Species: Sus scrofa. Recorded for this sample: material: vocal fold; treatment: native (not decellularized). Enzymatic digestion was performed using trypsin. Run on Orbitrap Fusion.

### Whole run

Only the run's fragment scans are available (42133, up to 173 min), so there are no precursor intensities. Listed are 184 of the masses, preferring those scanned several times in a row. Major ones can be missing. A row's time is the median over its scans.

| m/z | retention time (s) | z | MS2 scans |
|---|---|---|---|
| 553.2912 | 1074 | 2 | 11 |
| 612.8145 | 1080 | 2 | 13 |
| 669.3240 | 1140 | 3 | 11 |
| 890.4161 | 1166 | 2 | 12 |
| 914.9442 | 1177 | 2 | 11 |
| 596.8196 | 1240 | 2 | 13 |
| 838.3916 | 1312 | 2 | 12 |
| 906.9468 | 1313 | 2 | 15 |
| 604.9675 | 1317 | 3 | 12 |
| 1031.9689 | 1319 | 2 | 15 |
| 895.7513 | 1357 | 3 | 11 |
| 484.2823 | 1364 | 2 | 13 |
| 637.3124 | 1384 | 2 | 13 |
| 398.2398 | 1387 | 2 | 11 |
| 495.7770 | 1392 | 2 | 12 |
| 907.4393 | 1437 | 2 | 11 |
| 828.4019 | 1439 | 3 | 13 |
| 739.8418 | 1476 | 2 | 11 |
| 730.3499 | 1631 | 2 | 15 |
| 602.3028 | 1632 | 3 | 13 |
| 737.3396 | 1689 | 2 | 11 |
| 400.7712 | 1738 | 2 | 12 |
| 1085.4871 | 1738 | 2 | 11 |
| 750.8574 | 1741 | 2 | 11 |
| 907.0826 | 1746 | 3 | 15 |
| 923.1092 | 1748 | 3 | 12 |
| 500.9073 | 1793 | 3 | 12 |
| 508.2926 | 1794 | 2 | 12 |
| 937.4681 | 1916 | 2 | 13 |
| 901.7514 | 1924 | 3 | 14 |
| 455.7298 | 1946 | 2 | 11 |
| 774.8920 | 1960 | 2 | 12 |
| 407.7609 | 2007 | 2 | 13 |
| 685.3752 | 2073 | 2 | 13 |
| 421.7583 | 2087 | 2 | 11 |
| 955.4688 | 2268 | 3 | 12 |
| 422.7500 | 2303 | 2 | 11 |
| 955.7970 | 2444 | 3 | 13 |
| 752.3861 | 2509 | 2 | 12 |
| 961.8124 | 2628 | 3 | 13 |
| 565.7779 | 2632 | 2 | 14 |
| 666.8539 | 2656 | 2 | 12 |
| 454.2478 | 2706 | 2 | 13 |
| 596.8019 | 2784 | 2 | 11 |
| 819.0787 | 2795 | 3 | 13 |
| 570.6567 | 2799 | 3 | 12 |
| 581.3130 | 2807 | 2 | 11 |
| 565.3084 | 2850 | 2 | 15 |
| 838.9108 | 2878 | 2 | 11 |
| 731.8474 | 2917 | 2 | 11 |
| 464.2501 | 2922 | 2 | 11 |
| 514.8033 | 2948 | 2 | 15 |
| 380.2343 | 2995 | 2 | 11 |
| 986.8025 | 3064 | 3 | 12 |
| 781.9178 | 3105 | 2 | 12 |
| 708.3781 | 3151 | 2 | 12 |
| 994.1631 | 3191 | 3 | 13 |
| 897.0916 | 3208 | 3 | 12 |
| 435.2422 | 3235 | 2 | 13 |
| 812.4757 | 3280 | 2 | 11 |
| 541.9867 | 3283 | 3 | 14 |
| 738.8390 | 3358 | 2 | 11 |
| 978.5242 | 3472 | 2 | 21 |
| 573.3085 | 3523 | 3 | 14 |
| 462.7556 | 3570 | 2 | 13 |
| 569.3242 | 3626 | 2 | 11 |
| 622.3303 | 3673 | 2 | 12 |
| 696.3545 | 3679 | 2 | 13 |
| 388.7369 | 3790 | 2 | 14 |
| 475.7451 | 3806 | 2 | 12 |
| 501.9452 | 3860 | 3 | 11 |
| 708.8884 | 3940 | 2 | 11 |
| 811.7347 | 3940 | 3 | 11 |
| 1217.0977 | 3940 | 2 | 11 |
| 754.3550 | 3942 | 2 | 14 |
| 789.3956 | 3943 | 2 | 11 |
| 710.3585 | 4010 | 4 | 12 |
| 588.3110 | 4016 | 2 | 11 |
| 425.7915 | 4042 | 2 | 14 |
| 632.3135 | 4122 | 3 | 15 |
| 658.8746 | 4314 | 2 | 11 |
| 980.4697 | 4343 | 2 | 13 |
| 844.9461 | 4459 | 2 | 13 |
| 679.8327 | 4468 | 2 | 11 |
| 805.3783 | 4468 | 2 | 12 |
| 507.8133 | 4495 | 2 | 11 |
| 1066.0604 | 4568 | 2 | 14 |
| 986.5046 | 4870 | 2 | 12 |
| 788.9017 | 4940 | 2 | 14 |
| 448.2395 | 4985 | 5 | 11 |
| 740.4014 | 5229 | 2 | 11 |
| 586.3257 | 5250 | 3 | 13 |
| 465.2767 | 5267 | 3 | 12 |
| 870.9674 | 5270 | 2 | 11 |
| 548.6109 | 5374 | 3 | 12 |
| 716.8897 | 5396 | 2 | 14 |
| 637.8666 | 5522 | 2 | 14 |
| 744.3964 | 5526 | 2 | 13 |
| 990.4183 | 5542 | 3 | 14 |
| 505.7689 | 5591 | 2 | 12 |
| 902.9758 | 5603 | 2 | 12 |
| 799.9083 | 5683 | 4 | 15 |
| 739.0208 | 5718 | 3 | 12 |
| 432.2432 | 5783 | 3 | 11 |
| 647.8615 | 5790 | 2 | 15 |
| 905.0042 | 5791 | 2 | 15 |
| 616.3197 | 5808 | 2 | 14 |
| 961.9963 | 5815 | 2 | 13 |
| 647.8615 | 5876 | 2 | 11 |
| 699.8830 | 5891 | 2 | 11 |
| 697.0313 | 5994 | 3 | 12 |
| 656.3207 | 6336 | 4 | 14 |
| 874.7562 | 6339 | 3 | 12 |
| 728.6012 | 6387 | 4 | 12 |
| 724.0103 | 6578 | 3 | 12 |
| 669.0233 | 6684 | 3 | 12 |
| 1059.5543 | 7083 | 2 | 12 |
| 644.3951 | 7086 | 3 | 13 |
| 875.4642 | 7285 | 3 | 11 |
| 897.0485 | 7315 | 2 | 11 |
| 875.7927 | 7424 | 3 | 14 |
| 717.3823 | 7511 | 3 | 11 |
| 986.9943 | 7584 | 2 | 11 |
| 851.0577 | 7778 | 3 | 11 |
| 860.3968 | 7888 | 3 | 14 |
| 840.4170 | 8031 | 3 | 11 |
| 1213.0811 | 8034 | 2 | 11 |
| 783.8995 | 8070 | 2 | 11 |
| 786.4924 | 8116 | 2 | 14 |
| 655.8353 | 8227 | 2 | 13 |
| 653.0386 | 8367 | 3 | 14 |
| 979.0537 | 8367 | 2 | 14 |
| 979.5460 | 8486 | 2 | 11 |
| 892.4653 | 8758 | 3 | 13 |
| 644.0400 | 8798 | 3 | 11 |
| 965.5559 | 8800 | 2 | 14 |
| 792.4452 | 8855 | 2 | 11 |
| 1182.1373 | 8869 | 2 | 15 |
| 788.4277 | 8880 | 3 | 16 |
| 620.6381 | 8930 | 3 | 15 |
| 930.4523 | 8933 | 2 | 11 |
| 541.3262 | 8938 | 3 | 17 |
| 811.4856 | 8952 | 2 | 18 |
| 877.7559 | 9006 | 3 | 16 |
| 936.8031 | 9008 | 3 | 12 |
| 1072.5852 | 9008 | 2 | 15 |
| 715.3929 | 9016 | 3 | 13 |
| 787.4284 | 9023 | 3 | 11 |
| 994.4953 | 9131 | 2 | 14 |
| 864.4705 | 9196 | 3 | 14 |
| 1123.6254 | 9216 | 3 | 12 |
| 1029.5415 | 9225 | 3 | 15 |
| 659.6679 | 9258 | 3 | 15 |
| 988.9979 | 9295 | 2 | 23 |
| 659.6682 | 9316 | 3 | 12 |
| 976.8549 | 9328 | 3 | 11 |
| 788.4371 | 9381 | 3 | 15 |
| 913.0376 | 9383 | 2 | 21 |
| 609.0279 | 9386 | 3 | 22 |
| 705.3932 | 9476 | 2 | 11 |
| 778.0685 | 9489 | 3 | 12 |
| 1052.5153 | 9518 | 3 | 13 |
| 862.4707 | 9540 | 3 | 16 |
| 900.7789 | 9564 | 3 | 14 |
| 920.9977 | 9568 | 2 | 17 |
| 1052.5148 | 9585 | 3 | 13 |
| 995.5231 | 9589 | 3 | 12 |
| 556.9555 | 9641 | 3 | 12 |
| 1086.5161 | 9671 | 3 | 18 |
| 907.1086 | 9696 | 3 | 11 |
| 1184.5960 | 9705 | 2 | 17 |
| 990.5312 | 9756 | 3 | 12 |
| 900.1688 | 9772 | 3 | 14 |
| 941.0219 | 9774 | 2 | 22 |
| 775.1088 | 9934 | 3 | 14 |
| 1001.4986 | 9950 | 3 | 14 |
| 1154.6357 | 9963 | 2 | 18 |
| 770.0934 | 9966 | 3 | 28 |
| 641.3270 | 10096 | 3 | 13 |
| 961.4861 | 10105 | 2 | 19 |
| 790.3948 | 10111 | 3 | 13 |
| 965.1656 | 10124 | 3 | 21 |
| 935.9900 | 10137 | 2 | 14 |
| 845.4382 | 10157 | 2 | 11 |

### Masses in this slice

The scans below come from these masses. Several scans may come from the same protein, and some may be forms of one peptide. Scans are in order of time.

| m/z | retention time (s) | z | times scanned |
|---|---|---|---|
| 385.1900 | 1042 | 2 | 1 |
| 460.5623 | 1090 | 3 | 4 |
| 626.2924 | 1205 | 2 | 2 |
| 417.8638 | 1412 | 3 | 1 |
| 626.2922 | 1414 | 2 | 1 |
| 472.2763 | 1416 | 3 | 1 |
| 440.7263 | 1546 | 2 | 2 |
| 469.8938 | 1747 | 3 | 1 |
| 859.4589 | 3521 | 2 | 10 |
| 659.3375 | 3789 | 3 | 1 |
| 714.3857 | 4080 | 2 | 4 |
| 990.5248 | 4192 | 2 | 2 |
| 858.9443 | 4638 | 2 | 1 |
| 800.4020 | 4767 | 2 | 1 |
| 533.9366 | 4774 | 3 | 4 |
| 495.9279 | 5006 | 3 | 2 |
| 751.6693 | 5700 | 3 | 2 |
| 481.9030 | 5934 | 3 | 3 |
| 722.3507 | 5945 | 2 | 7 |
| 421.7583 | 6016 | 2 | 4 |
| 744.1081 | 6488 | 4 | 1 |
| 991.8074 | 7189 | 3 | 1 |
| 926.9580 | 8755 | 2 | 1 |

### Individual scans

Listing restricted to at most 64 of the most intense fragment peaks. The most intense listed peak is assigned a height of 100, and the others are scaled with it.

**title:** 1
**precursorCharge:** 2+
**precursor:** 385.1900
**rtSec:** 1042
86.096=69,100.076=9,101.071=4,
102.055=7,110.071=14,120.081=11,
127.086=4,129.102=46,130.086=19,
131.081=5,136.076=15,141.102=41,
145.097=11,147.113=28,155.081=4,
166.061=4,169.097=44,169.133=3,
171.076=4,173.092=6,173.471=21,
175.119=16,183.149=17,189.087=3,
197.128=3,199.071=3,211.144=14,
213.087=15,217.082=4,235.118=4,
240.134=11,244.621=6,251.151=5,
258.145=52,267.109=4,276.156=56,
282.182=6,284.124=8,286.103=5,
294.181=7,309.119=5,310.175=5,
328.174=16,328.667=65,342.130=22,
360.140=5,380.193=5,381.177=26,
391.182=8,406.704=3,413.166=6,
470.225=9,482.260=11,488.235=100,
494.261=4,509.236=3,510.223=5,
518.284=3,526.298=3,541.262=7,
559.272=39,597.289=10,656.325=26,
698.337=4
Explained peaks:
ion	m/z
imm. F	120.081
y1-H2O	129.102
y1-NH3	130.086
a2	145.097
y1	147.113
b2-H2O	155.081
b2	173.092
y2	294.181
y4	482.260
y5	597.289
y6	698.337
Candidate sequences: {"ATDTSFK": "90%"}

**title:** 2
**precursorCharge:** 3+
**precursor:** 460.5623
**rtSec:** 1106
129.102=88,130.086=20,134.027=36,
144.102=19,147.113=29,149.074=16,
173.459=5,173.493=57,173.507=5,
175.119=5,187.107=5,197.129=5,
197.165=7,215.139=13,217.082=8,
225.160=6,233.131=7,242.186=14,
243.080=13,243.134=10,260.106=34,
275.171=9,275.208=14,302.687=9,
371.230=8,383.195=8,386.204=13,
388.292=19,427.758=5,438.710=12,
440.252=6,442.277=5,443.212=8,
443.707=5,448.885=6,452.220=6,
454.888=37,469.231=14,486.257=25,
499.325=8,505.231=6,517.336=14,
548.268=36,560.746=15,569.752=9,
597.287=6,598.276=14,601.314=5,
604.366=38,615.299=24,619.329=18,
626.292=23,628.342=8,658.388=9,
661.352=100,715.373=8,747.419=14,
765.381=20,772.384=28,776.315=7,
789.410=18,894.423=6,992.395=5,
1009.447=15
Explained peaks:
ion	m/z
y1-H2O	129.102
y1-NH3	130.086
y1	147.113
b2-NH3	225.160
b2	242.186
y2	275.208
y5++	302.687
b3	371.230
y6++	383.195
y3	388.292
y7-H2O++	438.710
precursor-NH3+++	454.888
b4-NH3	469.231
b4	486.257
y4-H2O	499.325
y8++	505.231
y4	517.336
y9-H2O++	560.746
y9++	569.752
b5-H2O	597.287
b5-NH3	598.276
y5	604.366
b5	615.299
y10++	626.292
y6	765.381
b6	776.315
y7	894.423
b8	992.395
y8	1009.447
Candidate sequences: {"KLEDEC(cm)SELKK": "99%"}

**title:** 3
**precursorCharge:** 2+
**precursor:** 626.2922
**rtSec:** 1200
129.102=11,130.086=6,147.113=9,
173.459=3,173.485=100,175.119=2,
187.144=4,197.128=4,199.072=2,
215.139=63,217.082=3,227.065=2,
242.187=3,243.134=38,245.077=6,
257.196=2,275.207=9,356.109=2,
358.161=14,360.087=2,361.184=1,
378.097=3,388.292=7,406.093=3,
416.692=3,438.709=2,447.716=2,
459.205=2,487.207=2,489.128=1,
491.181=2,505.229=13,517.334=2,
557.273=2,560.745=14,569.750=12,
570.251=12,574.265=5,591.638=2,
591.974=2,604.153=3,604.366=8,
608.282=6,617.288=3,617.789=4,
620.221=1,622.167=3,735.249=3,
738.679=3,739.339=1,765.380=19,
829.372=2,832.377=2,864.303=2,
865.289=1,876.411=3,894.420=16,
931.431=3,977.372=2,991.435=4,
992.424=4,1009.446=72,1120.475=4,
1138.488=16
Compared with scan 2, this peptide measures about 128.10 Da lighter. Shared peaks include that scan's y3, y4, y5, y6, y7, y8, y8++ and y9++. Moved by the same mass: scan 2's b3 to 243.134 (b2 here), b4 to 358.161 (b3 here), b5 to 487.207 (b4 here).
Explained peaks:
ion	m/z
y1-H2O	129.102
y1-NH3	130.086
y1	147.113
SE-H2O internal	199.072
a2	215.139
SE internal	217.082
ED-H2O internal	227.065
LK internal	242.187
b2	243.134
ED internal	245.077
y2-H2O	257.196
y2	275.207
b3	358.161
EC(cm)S-H2O internal	360.087
EC(cm)S internal	378.097
y3	388.292
DEC(cm) internal	406.093
y7-H2O++	438.709
y7++	447.716
a4	459.205
b4	487.207
C(cm)SEL internal	491.181
y8++	505.229
y4	517.334
y9-H2O++	560.745
y9++	569.750
y9++ iso1	570.251
y5	604.366
precursor-H2O++	617.288
precursor-H2O++ iso1	617.789
b6	735.249
y6	765.380
y7-H2O	876.411
y7	894.420
b8	977.372
y8-H2O	991.435
y8-NH3	992.424
y8	1009.446
y9-H2O	1120.475
y9	1138.488
Candidate sequences: {"LEDEC(cm)SELKK": "99%"}

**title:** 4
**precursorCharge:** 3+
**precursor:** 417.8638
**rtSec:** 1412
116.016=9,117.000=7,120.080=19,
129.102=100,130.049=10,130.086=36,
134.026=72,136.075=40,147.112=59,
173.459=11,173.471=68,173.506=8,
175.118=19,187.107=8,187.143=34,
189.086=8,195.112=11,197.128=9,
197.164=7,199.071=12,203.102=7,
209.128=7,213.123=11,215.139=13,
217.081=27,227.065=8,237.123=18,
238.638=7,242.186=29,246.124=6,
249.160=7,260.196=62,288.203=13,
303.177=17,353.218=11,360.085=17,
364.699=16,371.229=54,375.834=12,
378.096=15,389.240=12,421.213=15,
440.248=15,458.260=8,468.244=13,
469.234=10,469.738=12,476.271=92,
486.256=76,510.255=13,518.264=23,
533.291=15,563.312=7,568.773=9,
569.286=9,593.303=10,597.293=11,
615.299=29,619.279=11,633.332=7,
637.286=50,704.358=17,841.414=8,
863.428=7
Relative to scan 2, the neutral mass is about 128.10 Da lighter. The peaks in common include scan 2's b2, b3, b4, b5 and y1. Shifted by that mass, divided by the ion's charge: that scan's y3 to 260.196 (y2 here), y4 to 389.240 (y3 here), y5 to 476.271 (y4 here), y5++ to 238.638 (y4++ here), y6 to 637.286 (y5 here).
Explained peaks:
ion	m/z
y1-H2O	129.102
y1-NH3	130.086
y1	147.112
SE-CO internal	189.086
SE-H2O internal	199.071
SE internal	217.081
y4++	238.638
b2	242.186
y2	260.196
b3-H2O	353.218
EC(cm)S-H2O internal	360.085
b3	371.229
EC(cm)S internal	378.096
y3	389.240
y4-H2O	458.260
b4-H2O	468.244
b4-NH3	469.234
y4	476.271
b4	486.256
b5-H2O	597.293
b5	615.299
y5-H2O	619.279
y5	637.286
Candidate sequences: {"KLEDEC(cm)SELK": "99%"}

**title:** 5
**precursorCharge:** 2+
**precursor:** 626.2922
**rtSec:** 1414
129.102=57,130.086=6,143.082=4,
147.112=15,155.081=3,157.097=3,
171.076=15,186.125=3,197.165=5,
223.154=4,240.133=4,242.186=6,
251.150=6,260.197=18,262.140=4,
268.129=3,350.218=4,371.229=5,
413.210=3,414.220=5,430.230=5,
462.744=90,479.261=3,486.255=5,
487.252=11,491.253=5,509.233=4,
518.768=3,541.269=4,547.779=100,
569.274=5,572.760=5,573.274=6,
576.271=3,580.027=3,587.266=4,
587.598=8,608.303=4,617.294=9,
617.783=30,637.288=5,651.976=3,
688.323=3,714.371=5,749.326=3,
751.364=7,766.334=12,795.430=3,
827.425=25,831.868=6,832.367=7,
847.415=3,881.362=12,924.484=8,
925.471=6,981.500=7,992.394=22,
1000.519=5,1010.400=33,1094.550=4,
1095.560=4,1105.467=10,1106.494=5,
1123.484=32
Same neutral mass as scan 4, at another charge and at about the same time. Shared peaks include scan 4's b2, b3, b4, y1, y2 and y5.
Explained peaks:
ion	m/z
y1-H2O	129.102
y1-NH3	130.086
y1	147.112
b2	242.186
y2	260.197
b3	371.229
b4	486.255
precursor-H2O++	617.294
precursor-NH3++	617.783
y5	637.288
y6	766.334
y7	881.362
b8	992.394
y8	1010.400
b9	1105.467
y9	1123.484
Candidate sequences: {"KLEDEC(cm)SELK": "99%"}

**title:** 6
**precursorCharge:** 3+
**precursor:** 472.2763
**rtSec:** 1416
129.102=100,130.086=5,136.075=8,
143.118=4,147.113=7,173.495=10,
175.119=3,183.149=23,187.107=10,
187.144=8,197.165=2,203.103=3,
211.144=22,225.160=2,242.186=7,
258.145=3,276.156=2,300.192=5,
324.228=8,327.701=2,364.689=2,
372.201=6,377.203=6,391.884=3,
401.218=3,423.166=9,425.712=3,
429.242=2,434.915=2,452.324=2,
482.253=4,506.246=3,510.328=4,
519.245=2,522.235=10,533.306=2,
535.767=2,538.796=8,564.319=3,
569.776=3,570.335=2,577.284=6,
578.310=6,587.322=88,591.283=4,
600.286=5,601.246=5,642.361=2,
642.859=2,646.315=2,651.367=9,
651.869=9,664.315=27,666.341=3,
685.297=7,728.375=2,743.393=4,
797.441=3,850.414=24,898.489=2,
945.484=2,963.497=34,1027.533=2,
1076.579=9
Explained peaks:
ion	m/z
y1-H2O	129.102
y1-NH3	130.086
y1	147.113
PL-CO internal	183.149
PL internal	211.144
b2-NH3	225.160
b2	242.186
y2-H2O	258.145
y2	276.156
LK(cm) internal	300.192
PLL internal	324.228
y3	377.203
y10+++	391.884
y7++	425.712
b4	452.324
y8++	482.253
y4	506.246
PLLK(cm) internal	510.328
y9++	538.796
b10++	570.335
y5	577.284
y10-H2O++	578.310
y10++	587.322
y11-H2O++	642.361
y11-NH3++	642.859
y11++	651.367
y11++ iso1	651.869
y6	664.315
y7	850.414
y8-H2O	945.484
y8	963.497
y9	1076.579
Candidate sequences: {"IKPLLK(cm)SAETEK": "75%", "another sequence or form": "25%"}

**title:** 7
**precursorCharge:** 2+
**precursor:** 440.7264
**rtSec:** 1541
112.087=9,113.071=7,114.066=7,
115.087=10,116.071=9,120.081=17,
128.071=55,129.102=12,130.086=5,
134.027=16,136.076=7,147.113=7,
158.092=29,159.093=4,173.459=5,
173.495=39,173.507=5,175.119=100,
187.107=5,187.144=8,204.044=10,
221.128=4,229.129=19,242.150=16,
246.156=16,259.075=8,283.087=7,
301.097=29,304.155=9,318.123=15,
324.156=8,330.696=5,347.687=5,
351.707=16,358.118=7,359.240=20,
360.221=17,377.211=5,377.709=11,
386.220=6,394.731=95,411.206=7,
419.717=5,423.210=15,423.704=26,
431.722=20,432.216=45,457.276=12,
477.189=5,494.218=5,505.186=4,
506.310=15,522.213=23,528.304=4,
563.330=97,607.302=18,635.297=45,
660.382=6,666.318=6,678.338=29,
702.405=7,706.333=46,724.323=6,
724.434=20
Explained peaks:
ion	m/z
imm. R-NH3	112.087
imm. F	120.081
a1	134.027
y1-NH3	158.092
y1	175.119
y2-NH3	229.129
y2	246.156
b2-NH3	301.097
b2	318.123
y6-NH3++	351.707
b3-NH3	358.118
y3	359.240
y6++	360.221
precursor-H2O++	431.722
precursor-NH3++	432.216
a4	494.218
b4-NH3	505.186
y4	506.310
b4	522.213
y5	563.330
a5	607.302
b5	635.297
a6	678.338
y6-NH3	702.405
b6	706.333
Candidate sequences: {"C(cm)RGFLAR": "99%"}

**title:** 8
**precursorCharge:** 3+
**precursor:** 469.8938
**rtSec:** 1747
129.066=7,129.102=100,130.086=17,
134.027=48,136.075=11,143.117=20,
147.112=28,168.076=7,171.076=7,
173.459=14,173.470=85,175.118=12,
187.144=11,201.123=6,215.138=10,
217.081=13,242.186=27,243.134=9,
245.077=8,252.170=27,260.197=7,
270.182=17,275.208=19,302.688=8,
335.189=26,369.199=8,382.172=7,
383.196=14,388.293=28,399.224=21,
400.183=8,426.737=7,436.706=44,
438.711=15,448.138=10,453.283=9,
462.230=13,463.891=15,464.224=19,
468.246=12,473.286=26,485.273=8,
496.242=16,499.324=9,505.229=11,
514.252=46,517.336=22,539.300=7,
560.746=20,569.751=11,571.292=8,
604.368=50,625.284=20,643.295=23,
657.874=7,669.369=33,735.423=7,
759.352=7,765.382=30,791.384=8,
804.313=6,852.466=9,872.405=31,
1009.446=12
Compared with scan 2, this peptide measures about 27.99 Da heavier. Shared peaks include scan 2's y4, y5, y5++, y6, y6++, y8, y8++ and y9++. Shifted by that mass: that scan's b2 to 270.182, b3 to 399.224, b4 to 514.252, b5 to 643.295, b6 to 804.313.
Explained peaks:
ion	m/z
a1	129.102
y1-NH3	130.086
y1	147.112
LE-CO internal	215.138
SE internal	217.081
a2	242.186
LE internal	243.134
ED internal	245.077
b2-H2O	252.170
b2	270.182
y2	275.208
y5++	302.688
y6++	383.196
y3	388.293
b3	399.224
y7-H2O++	438.711
precursor-H2O+++	463.891
precursor-NH3+++	464.224
b4-H2O	496.242
y4-H2O	499.324
y8++	505.229
b4	514.252
y4	517.336
y9-H2O++	560.746
y9++	569.751
y5	604.368
b5-H2O	625.284
b5	643.295
y6	765.382
b6	804.313
y8	1009.446
Candidate sequences: {"(fo)-KLEDEC(cm)SELKK": "85%", "another sequence or form": "15%"}

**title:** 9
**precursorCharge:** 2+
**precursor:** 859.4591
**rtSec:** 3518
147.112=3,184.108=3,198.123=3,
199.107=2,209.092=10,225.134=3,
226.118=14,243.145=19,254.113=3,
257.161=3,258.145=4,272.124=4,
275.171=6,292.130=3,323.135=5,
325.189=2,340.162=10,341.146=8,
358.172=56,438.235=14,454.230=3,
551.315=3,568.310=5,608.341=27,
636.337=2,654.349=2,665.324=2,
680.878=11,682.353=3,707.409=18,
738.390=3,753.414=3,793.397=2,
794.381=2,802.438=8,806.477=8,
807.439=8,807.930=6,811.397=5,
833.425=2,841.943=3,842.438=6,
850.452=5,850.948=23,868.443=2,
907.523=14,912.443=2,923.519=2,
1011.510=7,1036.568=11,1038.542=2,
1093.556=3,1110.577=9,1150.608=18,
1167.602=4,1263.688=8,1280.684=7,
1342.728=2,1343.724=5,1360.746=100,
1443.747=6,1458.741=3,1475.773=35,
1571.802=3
Explained peaks:
ion	m/z
y1	147.112
b2-H2O	225.134
b2-NH3	226.118
b2	243.145
y2-H2O	257.161
y2-NH3	258.145
y2	275.171
YQ internal	292.130
PLN internal	325.189
b3-H2O	340.162
b3-NH3	341.146
b3	358.172
y3	438.235
PLNE internal	454.230
y4	551.315
b5	568.310
y5	608.341
PLNETV internal	654.349
b6-NH3	665.324
y12++	680.878
b6	682.353
y6	707.409
y13++	738.390
y14++	802.438
y7	806.477
b7	811.397
precursor-H2O++	850.452
precursor-NH3++	850.948
y8	907.523
b8	912.443
b9	1011.510
y9	1036.568
b10-NH3	1093.556
b10	1110.577
y10	1150.608
b11	1167.602
y11	1263.688
b12	1280.684
y12-H2O	1342.728
y12-NH3	1343.724
y12	1360.746
b13	1443.747
y13-NH3	1458.741
y13	1475.773
b14	1571.802
Candidate sequences: {"NKDPLNETVVGLYQK": "99%"}

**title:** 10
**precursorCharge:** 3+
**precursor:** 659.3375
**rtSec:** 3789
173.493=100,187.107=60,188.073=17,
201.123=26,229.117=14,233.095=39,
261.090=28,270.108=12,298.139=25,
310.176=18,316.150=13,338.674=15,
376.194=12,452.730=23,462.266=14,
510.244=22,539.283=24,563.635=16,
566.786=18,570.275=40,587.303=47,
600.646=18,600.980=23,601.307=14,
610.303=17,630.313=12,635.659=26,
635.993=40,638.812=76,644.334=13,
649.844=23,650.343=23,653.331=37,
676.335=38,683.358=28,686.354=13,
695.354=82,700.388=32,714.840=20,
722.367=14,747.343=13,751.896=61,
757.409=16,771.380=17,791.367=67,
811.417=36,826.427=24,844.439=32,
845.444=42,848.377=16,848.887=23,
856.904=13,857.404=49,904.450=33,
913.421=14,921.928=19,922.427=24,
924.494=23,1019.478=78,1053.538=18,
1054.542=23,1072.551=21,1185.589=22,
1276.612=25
Explained peaks:
ion	m/z
SI internal	201.123
ID internal	229.117
b3-H2O	270.108
EK(cm)-H2O internal	298.139
y2	310.176
EK(cm) internal	316.150
y5++	338.674
y7++	452.730
y8++	510.244
y4	539.283
y14+++	563.635
y9++	566.786
b5-NH3	570.275
b5	587.303
y10++	610.303
y16+++	635.659
y16+++ iso1	635.993
y11++	638.812
precursor-H2O+++	653.331
y5	676.335
b6-NH3	683.358
y12-H2O++	686.354
y12++	695.354
b6	700.388
y13++	751.896
b7	757.409
y6	791.367
b8-H2O	826.427
b8	844.439
y7	904.450
y8	1019.478
b10-H2O	1054.542
b10	1072.551
y11	1276.612
Candidate sequences: {"ASEK(cm)LLGSIDIDHTQYK": "75%", "another sequence or form": "25%"}

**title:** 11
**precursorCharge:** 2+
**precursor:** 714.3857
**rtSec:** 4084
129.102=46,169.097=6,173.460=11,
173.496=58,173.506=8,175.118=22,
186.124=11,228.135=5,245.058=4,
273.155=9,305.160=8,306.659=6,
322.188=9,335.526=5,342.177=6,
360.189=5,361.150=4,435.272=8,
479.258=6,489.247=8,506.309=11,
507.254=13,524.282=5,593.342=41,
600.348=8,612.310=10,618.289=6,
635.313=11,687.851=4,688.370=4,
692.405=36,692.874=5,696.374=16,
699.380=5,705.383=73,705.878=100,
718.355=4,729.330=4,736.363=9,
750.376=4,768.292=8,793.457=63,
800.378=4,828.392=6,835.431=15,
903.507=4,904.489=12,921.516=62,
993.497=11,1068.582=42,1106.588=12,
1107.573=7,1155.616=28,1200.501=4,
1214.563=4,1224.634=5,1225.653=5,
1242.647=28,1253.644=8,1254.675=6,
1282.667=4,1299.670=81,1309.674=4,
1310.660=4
Explained peaks:
ion	m/z
b2-NH3	169.097
y1	175.118
b2	186.124
b3	273.155
y2-NH3	305.160
y2	322.188
b4-H2O	342.177
b4	360.189
y3	435.272
a5	479.258
b5-H2O	489.247
y4	506.309
b5	507.254
y5	593.342
b6-NH3	618.289
b6	635.313
y6	692.405
precursor-H2O++	705.383
precursor-NH3++	705.878
b7-H2O	718.355
b7	736.363
y7	793.457
b8	835.431
y8-H2O	903.507
y8-NH3	904.489
y8	921.516
b10	993.497
y9	1068.582
b11	1106.588
y10	1155.616
y11-H2O	1224.634
a12	1225.653
y11	1242.647
b12	1253.644
y12	1299.670
Candidate sequences: {"KGSSFQTVSALFR": "99%"}

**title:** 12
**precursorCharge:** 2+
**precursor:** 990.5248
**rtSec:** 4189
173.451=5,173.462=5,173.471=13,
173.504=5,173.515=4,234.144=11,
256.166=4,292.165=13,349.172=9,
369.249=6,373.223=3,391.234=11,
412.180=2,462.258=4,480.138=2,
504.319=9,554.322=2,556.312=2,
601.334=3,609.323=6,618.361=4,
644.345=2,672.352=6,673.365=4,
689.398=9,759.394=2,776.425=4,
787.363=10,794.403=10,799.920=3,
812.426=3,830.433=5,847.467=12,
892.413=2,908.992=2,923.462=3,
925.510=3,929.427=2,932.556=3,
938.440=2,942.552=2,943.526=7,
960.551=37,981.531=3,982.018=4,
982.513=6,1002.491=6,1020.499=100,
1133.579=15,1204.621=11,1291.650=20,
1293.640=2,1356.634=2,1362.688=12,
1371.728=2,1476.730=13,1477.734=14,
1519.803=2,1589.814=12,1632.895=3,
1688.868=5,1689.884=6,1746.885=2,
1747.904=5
Explained peaks:
ion	m/z
y2	234.144
b2	292.165
y3	349.172
b3-H2O	373.223
b3	391.234
PEGQ internal	412.180
y4	462.258
b4	504.319
b5-NH3	601.334
y5	609.323
b5	618.361
b6	689.398
b7	776.425
y7	794.403
b8-NH3	830.433
b8	847.467
y17++	908.992
a9	932.556
b9-NH3	943.526
b9	960.551
precursor-NH3++	982.018
precursor-NH3++ iso1	982.513
y9-H2O	1002.491
y9	1020.499
y10	1133.579
y11	1204.621
y12	1291.650
y13	1362.688
b13	1371.728
y14	1476.730
y14 iso1	1477.734
y15	1589.814
Candidate sequences: {"YKVLNASAIPEGQFIDSK": "99%"}

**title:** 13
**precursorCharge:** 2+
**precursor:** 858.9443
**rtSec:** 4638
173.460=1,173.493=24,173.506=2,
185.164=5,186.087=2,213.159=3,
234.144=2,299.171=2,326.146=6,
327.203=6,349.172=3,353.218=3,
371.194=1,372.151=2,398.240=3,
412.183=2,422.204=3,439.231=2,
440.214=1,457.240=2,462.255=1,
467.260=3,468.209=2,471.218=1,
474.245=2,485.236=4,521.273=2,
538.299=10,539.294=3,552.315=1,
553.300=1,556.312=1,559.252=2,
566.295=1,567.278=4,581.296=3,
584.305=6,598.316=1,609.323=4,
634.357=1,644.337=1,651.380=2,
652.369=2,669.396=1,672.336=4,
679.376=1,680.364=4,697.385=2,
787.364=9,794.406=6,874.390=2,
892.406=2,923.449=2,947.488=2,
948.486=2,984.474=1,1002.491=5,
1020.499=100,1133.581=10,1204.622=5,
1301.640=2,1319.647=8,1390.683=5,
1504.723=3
Against scan 12, this peptide measures about 263.16 Da lighter. Shared peaks include scan 12's y2, y3, y4, y5, y7, y9, y10 and y11. Shifted by that mass: scan 12's b8 to 584.305 (b6 here), b9 to 697.385 (b7 here).
Explained peaks:
ion	m/z
a2	185.164
NA internal	186.087
b2	213.159
y2	234.144
LNA internal	299.171
b3	327.203
y3	349.172
AS(fo)AI internal	371.194
NAS(fo)A internal	372.151
b4	398.240
PEGQ internal	412.183
y4	462.255
a6	556.312
PEGQF internal	559.252
b6-H2O	566.295
b6-NH3	567.278
b6	584.305
y5	609.323
a7	669.396
PEGQFI internal	672.336
b7-H2O	679.376
b7-NH3	680.364
b7	697.385
y7	794.406
y8	923.449
y9-H2O	1002.491
y9	1020.499
y10	1133.581
y11	1204.622
y12-H2O	1301.640
y12	1319.647
y13	1390.683
y14	1504.723
Candidate sequences: {"VLNAS(fo)AIPEGQFIDSK": "90%"}

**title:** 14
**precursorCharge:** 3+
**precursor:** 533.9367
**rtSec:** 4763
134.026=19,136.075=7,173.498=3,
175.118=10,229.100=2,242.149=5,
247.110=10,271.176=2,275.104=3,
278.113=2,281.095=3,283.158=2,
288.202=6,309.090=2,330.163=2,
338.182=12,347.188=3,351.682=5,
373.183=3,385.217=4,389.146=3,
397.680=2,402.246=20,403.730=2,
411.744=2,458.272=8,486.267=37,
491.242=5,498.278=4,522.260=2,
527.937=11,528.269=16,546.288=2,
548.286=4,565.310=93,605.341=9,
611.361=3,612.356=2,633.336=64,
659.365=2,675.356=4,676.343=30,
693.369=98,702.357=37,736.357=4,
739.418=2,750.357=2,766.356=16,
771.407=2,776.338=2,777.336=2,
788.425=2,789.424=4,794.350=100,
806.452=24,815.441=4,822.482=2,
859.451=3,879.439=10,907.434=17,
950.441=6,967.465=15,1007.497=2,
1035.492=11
Explained peaks:
ion	m/z
imm. Y	136.075
y1	175.118
IQ internal	242.149
C(cm)I-CO internal	247.110
y2-NH3	271.176
C(cm)I internal	275.104
YN internal	278.113
FC(cm)-CO internal	281.095
y4++	283.158
y2	288.202
FC(cm) internal	309.090
y5++	347.188
b3	373.183
y3-NH3	385.217
b6++	397.680
y3	402.246
y6++	403.730
a4	458.272
b4	486.267
precursor-H2O+++	527.937
precursor-H2O+++ iso1	528.269
y4-NH3	548.286
y4	565.310
a5	605.341
b5	633.336
y5-NH3	676.343
y5	693.369
a6	766.356
b6-H2O	776.338
y6-NH3	789.424
b6	794.350
y6	806.452
a7	879.439
b7	907.434
y7-NH3	950.441
y7	967.465
a8	1007.497
b8	1035.492
Candidate sequences: {"RESIFC(cm)IQYNIR": "99%"}

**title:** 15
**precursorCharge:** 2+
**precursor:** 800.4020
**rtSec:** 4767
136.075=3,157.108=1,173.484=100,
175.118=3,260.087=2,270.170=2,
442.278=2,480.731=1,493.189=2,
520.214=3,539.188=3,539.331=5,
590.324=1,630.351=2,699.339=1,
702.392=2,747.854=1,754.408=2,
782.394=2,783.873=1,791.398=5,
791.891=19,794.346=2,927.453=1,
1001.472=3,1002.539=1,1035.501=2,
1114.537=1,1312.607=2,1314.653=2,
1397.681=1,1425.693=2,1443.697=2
Same neutral mass as scan 14, at another charge and at about the same time. Shared peaks include scan 14's b6, b8 and y1.
Explained peaks:
ion	m/z
imm. Y	136.075
y1-H2O	157.108
y1	175.118
precursor-H2O++	791.398
precursor-NH3++	791.891
b6	794.346
b8	1035.501
y8	1114.537
b10	1312.607
y10	1314.653
b11	1425.693
y11	1443.697
Candidate sequences: {"RESIFC(cm)IQYNIR": "99%"}

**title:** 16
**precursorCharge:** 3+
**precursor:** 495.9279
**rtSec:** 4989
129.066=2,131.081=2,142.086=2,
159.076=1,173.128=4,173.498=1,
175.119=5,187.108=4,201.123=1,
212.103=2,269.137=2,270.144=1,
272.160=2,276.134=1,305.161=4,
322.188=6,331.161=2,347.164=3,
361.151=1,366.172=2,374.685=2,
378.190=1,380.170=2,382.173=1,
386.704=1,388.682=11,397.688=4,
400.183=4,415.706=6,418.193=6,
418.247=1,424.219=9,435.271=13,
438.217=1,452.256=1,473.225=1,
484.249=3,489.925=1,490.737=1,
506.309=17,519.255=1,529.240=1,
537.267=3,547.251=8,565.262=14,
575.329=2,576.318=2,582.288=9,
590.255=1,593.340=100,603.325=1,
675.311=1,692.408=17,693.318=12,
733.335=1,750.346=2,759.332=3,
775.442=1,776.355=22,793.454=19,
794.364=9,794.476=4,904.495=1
Compared with scan 11, this peptide measures about 58.01 Da heavier. The peaks in common include scan 11's y1, y2, y3, y4, y5, y6 and y7. Shifted by that mass: that scan's b3 to 331.161, b4 to 418.193, b5 to 565.262, b6 to 693.318, b7 to 794.364.
Explained peaks:
ion	m/z
SA-CO internal	131.081
SA internal	159.076
TV-CO internal	173.128
y1	175.119
VS internal	187.108
TV internal	201.123
SAL internal	272.160
FQ internal	276.134
y2-NH3	305.161
y2	322.188
b3	331.161
b6++	347.164
b7-H2O++	388.682
b7++	397.688
b4-H2O	400.183
b4	418.193
y3-NH3	418.247
y3	435.271
b8-H2O++	438.217
y8-H2O++	452.256
precursor-H2O+++	489.925
b9++	490.737
y4	506.309
a5	537.267
b5-H2O	547.251
b5	565.262
y5-H2O	575.329
y5-NH3	576.318
y5	593.340
b6-H2O	675.311
y6	692.408
b6	693.318
y7-H2O	775.442
b7-H2O	776.355
y7	793.454
b7	794.364
y8-NH3	904.495
Candidate sequences: {"K(cm)GSSFQTVSALFR": "75%", "another sequence or form": "25%"}

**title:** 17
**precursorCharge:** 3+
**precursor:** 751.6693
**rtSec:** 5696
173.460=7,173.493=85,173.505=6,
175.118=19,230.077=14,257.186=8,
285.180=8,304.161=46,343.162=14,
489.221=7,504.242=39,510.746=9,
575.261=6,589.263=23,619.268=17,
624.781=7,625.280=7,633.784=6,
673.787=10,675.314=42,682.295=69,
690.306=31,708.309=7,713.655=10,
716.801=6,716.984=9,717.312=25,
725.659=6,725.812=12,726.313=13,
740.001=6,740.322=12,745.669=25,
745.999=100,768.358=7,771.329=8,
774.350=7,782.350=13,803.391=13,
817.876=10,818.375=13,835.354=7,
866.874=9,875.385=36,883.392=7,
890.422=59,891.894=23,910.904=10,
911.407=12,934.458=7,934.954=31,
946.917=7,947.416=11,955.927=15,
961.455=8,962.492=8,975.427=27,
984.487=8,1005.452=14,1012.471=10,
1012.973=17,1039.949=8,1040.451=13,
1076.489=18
Explained peaks:
ion	m/z
y1	175.118
b2	230.077
y2	304.161
b3	343.162
y4	504.242
y5	619.268
y18+++	675.314
y6	690.306
y19+++	713.655
precursor-H2O+++	745.669
precursor-NH3+++	745.999
y14++	771.329
y7	803.391
y15++	835.354
y16-NH3++	883.392
y8	890.422
y16++	891.894
y17-H2O++	946.917
y17-NH3++	947.416
y17++	955.927
y9	1005.452
y18++	1012.471
y18++ iso1	1012.973
y10	1076.489
Candidate sequences: {"NDLQLQVQAEADSLADAEER + a calcium ion in place of two protons (+37.947 Da) (site open)": "90%"}

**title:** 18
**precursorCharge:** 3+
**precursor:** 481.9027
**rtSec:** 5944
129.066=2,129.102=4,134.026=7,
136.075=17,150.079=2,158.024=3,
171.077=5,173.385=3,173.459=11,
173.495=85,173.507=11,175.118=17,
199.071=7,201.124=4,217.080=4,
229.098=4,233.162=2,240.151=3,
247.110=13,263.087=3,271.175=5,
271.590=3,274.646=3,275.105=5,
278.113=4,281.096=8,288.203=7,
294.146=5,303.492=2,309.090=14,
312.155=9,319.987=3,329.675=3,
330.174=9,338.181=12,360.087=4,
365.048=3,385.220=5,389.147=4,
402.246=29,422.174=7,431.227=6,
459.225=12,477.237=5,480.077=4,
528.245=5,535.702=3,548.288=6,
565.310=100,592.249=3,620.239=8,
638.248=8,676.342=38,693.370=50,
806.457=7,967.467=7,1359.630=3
Against scan 14, the neutral mass is about 156.10 Da lighter. Recurring here: that scan's y1, y2, y3, y4, y5, y6 and y7. Shifted by that mass: scan 14's b3 to 217.080 (b2 here), b5 to 477.237 (b4 here), b6 to 638.248 (b5 here).
Explained peaks:
ion	m/z
imm. Y	136.075
y1	175.118
b2-H2O	199.071
SI internal	201.124
b2	217.080
C(cm)I-CO internal	247.110
y2-NH3	271.175
y4-NH3++	274.646
C(cm)I internal	275.105
YN internal	278.113
FC(cm)-CO internal	281.096
y2	288.203
FC(cm) internal	309.090
b3-H2O	312.155
y3-NH3	385.220
y3	402.246
IFC(cm) internal	422.174
b4-H2O	459.225
b4	477.237
y4-NH3	548.288
y4	565.310
b5-H2O	620.239
b5	638.248
y5-NH3	676.342
y5	693.370
y6	806.457
y7	967.467
Candidate sequences: {"ESIFC(cm)IQYNIR": "99%"}

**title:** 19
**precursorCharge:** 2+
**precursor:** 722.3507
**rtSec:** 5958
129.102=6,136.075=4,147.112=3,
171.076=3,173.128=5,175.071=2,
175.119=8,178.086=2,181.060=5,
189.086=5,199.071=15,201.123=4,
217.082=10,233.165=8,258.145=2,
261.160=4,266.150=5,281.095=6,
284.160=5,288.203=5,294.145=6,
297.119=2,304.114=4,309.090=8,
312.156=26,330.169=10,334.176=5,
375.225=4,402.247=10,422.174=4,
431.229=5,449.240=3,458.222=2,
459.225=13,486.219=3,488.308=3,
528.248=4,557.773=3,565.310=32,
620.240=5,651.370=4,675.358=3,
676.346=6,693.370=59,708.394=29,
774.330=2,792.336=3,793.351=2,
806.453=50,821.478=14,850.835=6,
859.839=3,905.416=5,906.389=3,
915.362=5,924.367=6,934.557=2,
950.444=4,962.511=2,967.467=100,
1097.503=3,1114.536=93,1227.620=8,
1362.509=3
Same neutral mass as scan 18, in a different charge state and at about the same time. Shared peaks include scan 18's b2, y1, y2, y3, y4, y5, y6 and y7.
Explained peaks:
ion	m/z
imm. Y	136.075
SI-CO internal	173.128
y1	175.119
a2	189.086
b2-H2O	199.071
SI internal	201.123
b2	217.082
IF-CO internal	233.165
IF internal	261.160
FC(cm)-CO internal	281.095
y2	288.203
FC(cm) internal	309.090
b3-H2O	312.156
b3	330.169
y3	402.247
IFC(cm) internal	422.174
b4-H2O	459.225
y8++	557.773
y4	565.310
b5-H2O	620.240
y5-NH3	676.346
y5	693.370
y6	806.453
y7-NH3	950.444
y7	967.467
y8-NH3	1097.503
y8	1114.536
y9	1227.620
Candidate sequences: {"ESIFC(cm)IQYNIR": "99%"}

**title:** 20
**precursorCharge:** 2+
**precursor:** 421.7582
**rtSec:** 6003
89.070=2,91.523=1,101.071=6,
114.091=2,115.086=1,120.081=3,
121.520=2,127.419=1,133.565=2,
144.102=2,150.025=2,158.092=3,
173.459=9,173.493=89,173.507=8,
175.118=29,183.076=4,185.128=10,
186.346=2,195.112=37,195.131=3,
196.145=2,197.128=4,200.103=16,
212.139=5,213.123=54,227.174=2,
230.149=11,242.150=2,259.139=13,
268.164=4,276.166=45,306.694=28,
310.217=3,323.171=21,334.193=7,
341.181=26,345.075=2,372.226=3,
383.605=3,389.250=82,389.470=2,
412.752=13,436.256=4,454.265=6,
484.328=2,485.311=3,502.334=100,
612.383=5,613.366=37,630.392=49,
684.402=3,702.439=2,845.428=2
Explained peaks:
ion	m/z
imm. Q	101.071
a1	114.091
y1-NH3	158.092
y1	175.118
a2	185.128
b2-H2O	195.112
AQ internal	200.103
b2	213.123
LI internal	227.174
QL internal	242.150
y2-NH3	259.139
y2	276.166
y5-H2O++	306.694
b3-H2O	323.171
b3	341.181
y3-NH3	372.226
y3	389.250
precursor-H2O++	412.752
b4-H2O	436.256
b4	454.265
y4-H2O	484.328
y4-NH3	485.311
y4	502.334
y5-H2O	612.383
y5-NH3	613.366
y5	630.392
y6-NH3	684.402
Candidate sequences: {"(fo)-LAQLITR": "45%", "(fo)-LAQIITR": "45%"}
These differ only by I and L, which have the same mass.

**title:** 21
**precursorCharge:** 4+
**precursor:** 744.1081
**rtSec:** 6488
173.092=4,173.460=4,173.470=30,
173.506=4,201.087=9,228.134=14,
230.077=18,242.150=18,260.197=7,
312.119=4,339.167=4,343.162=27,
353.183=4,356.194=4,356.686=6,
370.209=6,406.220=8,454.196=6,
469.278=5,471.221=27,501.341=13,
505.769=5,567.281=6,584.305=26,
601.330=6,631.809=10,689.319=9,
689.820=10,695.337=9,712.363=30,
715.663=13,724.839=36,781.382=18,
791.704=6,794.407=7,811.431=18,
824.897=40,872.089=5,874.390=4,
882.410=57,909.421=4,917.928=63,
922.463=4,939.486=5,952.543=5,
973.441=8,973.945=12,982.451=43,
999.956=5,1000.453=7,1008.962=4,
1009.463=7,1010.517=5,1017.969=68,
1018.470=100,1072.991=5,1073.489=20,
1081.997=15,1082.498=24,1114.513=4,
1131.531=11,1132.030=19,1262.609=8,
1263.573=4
Against scan 17, this peptide measures about 720.42 Da heavier. Shared peaks include scan 17's b2 and b3. Moved by the same mass, divided by the ion's charge: that scan's y14++ to 1131.531 (y20++ here).
Explained peaks:
ion	m/z
AE-CO internal	173.092
AE internal	201.087
QV internal	228.134
b2	230.077
LQ internal	242.150
y2	260.197
b3	343.162
QVQ internal	356.194
QLQ internal	370.209
b4-NH3	454.196
QLQV internal	469.278
b4	471.221
y4	501.341
b5-NH3	567.281
b5	584.305
y10++	631.809
y11++	689.319
y11++ iso1	689.820
b6-NH3	695.337
b6	712.363
y12++	724.839
y13++	781.382
b7-NH3	794.407
b7	811.431
y14++	824.897
y15++	882.410
y16-NH3++	909.421
y16++	917.928
b8-NH3	922.463
b8	939.486
y17-H2O++	973.441
y17-NH3++	973.945
y17++	982.451
y18-H2O++	1008.962
y18-NH3++	1009.463
y18++	1017.969
y18++ iso1	1018.470
y19-H2O++	1072.991
y19-NH3++	1073.489
y19++	1081.997
y19++ iso1	1082.498
y20++	1131.531
y20++ iso1	1132.030
y10	1262.609
Candidate sequences: {"NDLQLQVQAEADSLADAEERC(cm)DQLIK": "99%"}

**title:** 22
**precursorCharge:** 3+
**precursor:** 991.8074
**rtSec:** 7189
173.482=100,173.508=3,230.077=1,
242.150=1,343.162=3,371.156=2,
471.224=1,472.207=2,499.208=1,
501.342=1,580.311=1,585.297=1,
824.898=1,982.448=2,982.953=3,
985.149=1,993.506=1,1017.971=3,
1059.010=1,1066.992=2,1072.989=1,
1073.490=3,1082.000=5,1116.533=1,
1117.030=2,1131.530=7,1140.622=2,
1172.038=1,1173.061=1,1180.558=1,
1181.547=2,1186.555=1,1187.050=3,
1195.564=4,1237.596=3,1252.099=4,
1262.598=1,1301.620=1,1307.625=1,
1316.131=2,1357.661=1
The same neutral mass as scan 21, in a different charge state, but 12 min later. The peaks in common include that scan's b4, y4, y10, y14++, y17++, y18++, y19++ and y20++.
Explained peaks:
ion	m/z
b2	230.077
b3	343.162
b4	471.224
y4	501.342
y14++	824.898
y17++	982.448
y17++ iso1	982.953
b9-NH3	993.506
y18++	1017.971
y19-H2O++	1072.989
y19-NH3++	1073.490
y19++	1082.000
y20++	1131.530
y21-H2O++	1186.555
y21-NH3++	1187.050
y21++	1195.564
y22++	1252.099
y10	1262.598
b12-H2O	1307.625
y23++	1316.131
Candidate sequences: {"NDLQLQVQAEADSLADAEERC(cm)DQLIK": "90%"}

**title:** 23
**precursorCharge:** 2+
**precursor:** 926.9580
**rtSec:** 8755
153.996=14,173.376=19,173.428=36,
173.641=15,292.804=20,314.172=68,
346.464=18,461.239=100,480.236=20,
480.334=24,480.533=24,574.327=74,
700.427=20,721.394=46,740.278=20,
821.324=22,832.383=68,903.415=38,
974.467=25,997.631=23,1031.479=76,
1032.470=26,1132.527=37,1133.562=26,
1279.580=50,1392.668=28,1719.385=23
Explained peaks:
ion	m/z
b3	314.172
b4	461.239
b5	574.327
b6	721.394
y10	832.383
y11	903.415
y12	974.467
y13	1031.479
y14	1132.527
y15	1279.580
y16	1392.668
Candidate sequences: {"(fo)-TLAFLFTGAAGADAEAGGGK": "40%", "another sequence or form": "60%"}

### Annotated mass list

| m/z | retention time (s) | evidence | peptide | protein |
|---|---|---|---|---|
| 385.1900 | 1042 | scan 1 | ATDTSFK | MYH1 (or a close relative) |
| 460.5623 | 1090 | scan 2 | KLEDEC(cm)SELKK | MYH1 (or a close relative) |
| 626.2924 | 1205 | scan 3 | LEDEC(cm)SELKK | MYH1 (or a close relative) |
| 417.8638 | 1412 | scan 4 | KLEDEC(cm)SELK | MYH1 (or a close relative) |
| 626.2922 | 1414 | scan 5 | KLEDEC(cm)SELK | MYH1 (or a close relative) |
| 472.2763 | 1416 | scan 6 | IKPLLK(cm)SAETEK (uncertain) | MYH1 (or a close relative), if the peptide is right |
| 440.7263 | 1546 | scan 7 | C(cm)RGFLAR | MYH1 (or a close relative) |
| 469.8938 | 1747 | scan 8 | (fo)-KLEDEC(cm)SELKK | MYH1 (or a close relative) |
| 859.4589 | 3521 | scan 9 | NKDPLNETVVGLYQK | MYH1 (or a close relative) |
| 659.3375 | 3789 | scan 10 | ASEK(cm)LLGSIDIDHTQYK (uncertain) | MYH1 (or a close relative), if the peptide is right |
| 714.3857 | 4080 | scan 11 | KGSSFQTVSALFR | MYH1 (or a close relative) |
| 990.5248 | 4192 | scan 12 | YKVLNASAIPEGQFIDSK | MYH1 (or a close relative) |
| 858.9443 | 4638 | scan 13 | VLNAS(fo)AIPEGQFIDSK | MYH1 (or a close relative) |
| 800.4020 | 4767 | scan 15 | RESIFC(cm)IQYNIR | MYH1 (or a close relative) |
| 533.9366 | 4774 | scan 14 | RESIFC(cm)IQYNIR | MYH1 (or a close relative) |
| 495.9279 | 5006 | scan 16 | K(cm)GSSFQTVSALFR (uncertain) | MYH1 (or a close relative), if the peptide is right |
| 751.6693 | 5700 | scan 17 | NDLQLQVQAEADSLADAEER plus a calcium ion in place of two protons (+37.947 Da), site not determined | MYH1 |
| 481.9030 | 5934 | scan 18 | ESIFC(cm)IQYNIR | MYH1 (or a close relative) |
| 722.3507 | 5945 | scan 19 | ESIFC(cm)IQYNIR | MYH1 (or a close relative) |
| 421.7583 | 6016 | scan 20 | (fo)-LAQLITR (I or L uncertain) | MYH1 (or a close relative) |
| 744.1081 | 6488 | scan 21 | NDLQLQVQAEADSLADAEERC(cm)DQLIK | MYH1 |
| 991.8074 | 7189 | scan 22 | NDLQLQVQAEADSLADAEERC(cm)DQLIK | MYH1 |
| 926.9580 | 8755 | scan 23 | (fo)-TLAFLFTGAAGADAEAGGGK (only a guess) | MYH1, if the peptide is right |

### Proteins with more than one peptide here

- Scans 1, 2, 3, 4, 5, 7, 8, 9, 11, 12, 13, 14, 15, 17, 18, 19, 20, 21 and 22: 14 peptides of Myosin-1 (MYH1, Q9TV61). These scans cover residues 546-552, 600-614, 644-656, 726-743, 785-791, 796-802, 812-823, 889-914 and 946-956 of its 1939 residues. 12 of the peptides could also come from a close relative. Scans 6, 10, 16 and 23 may belong here too.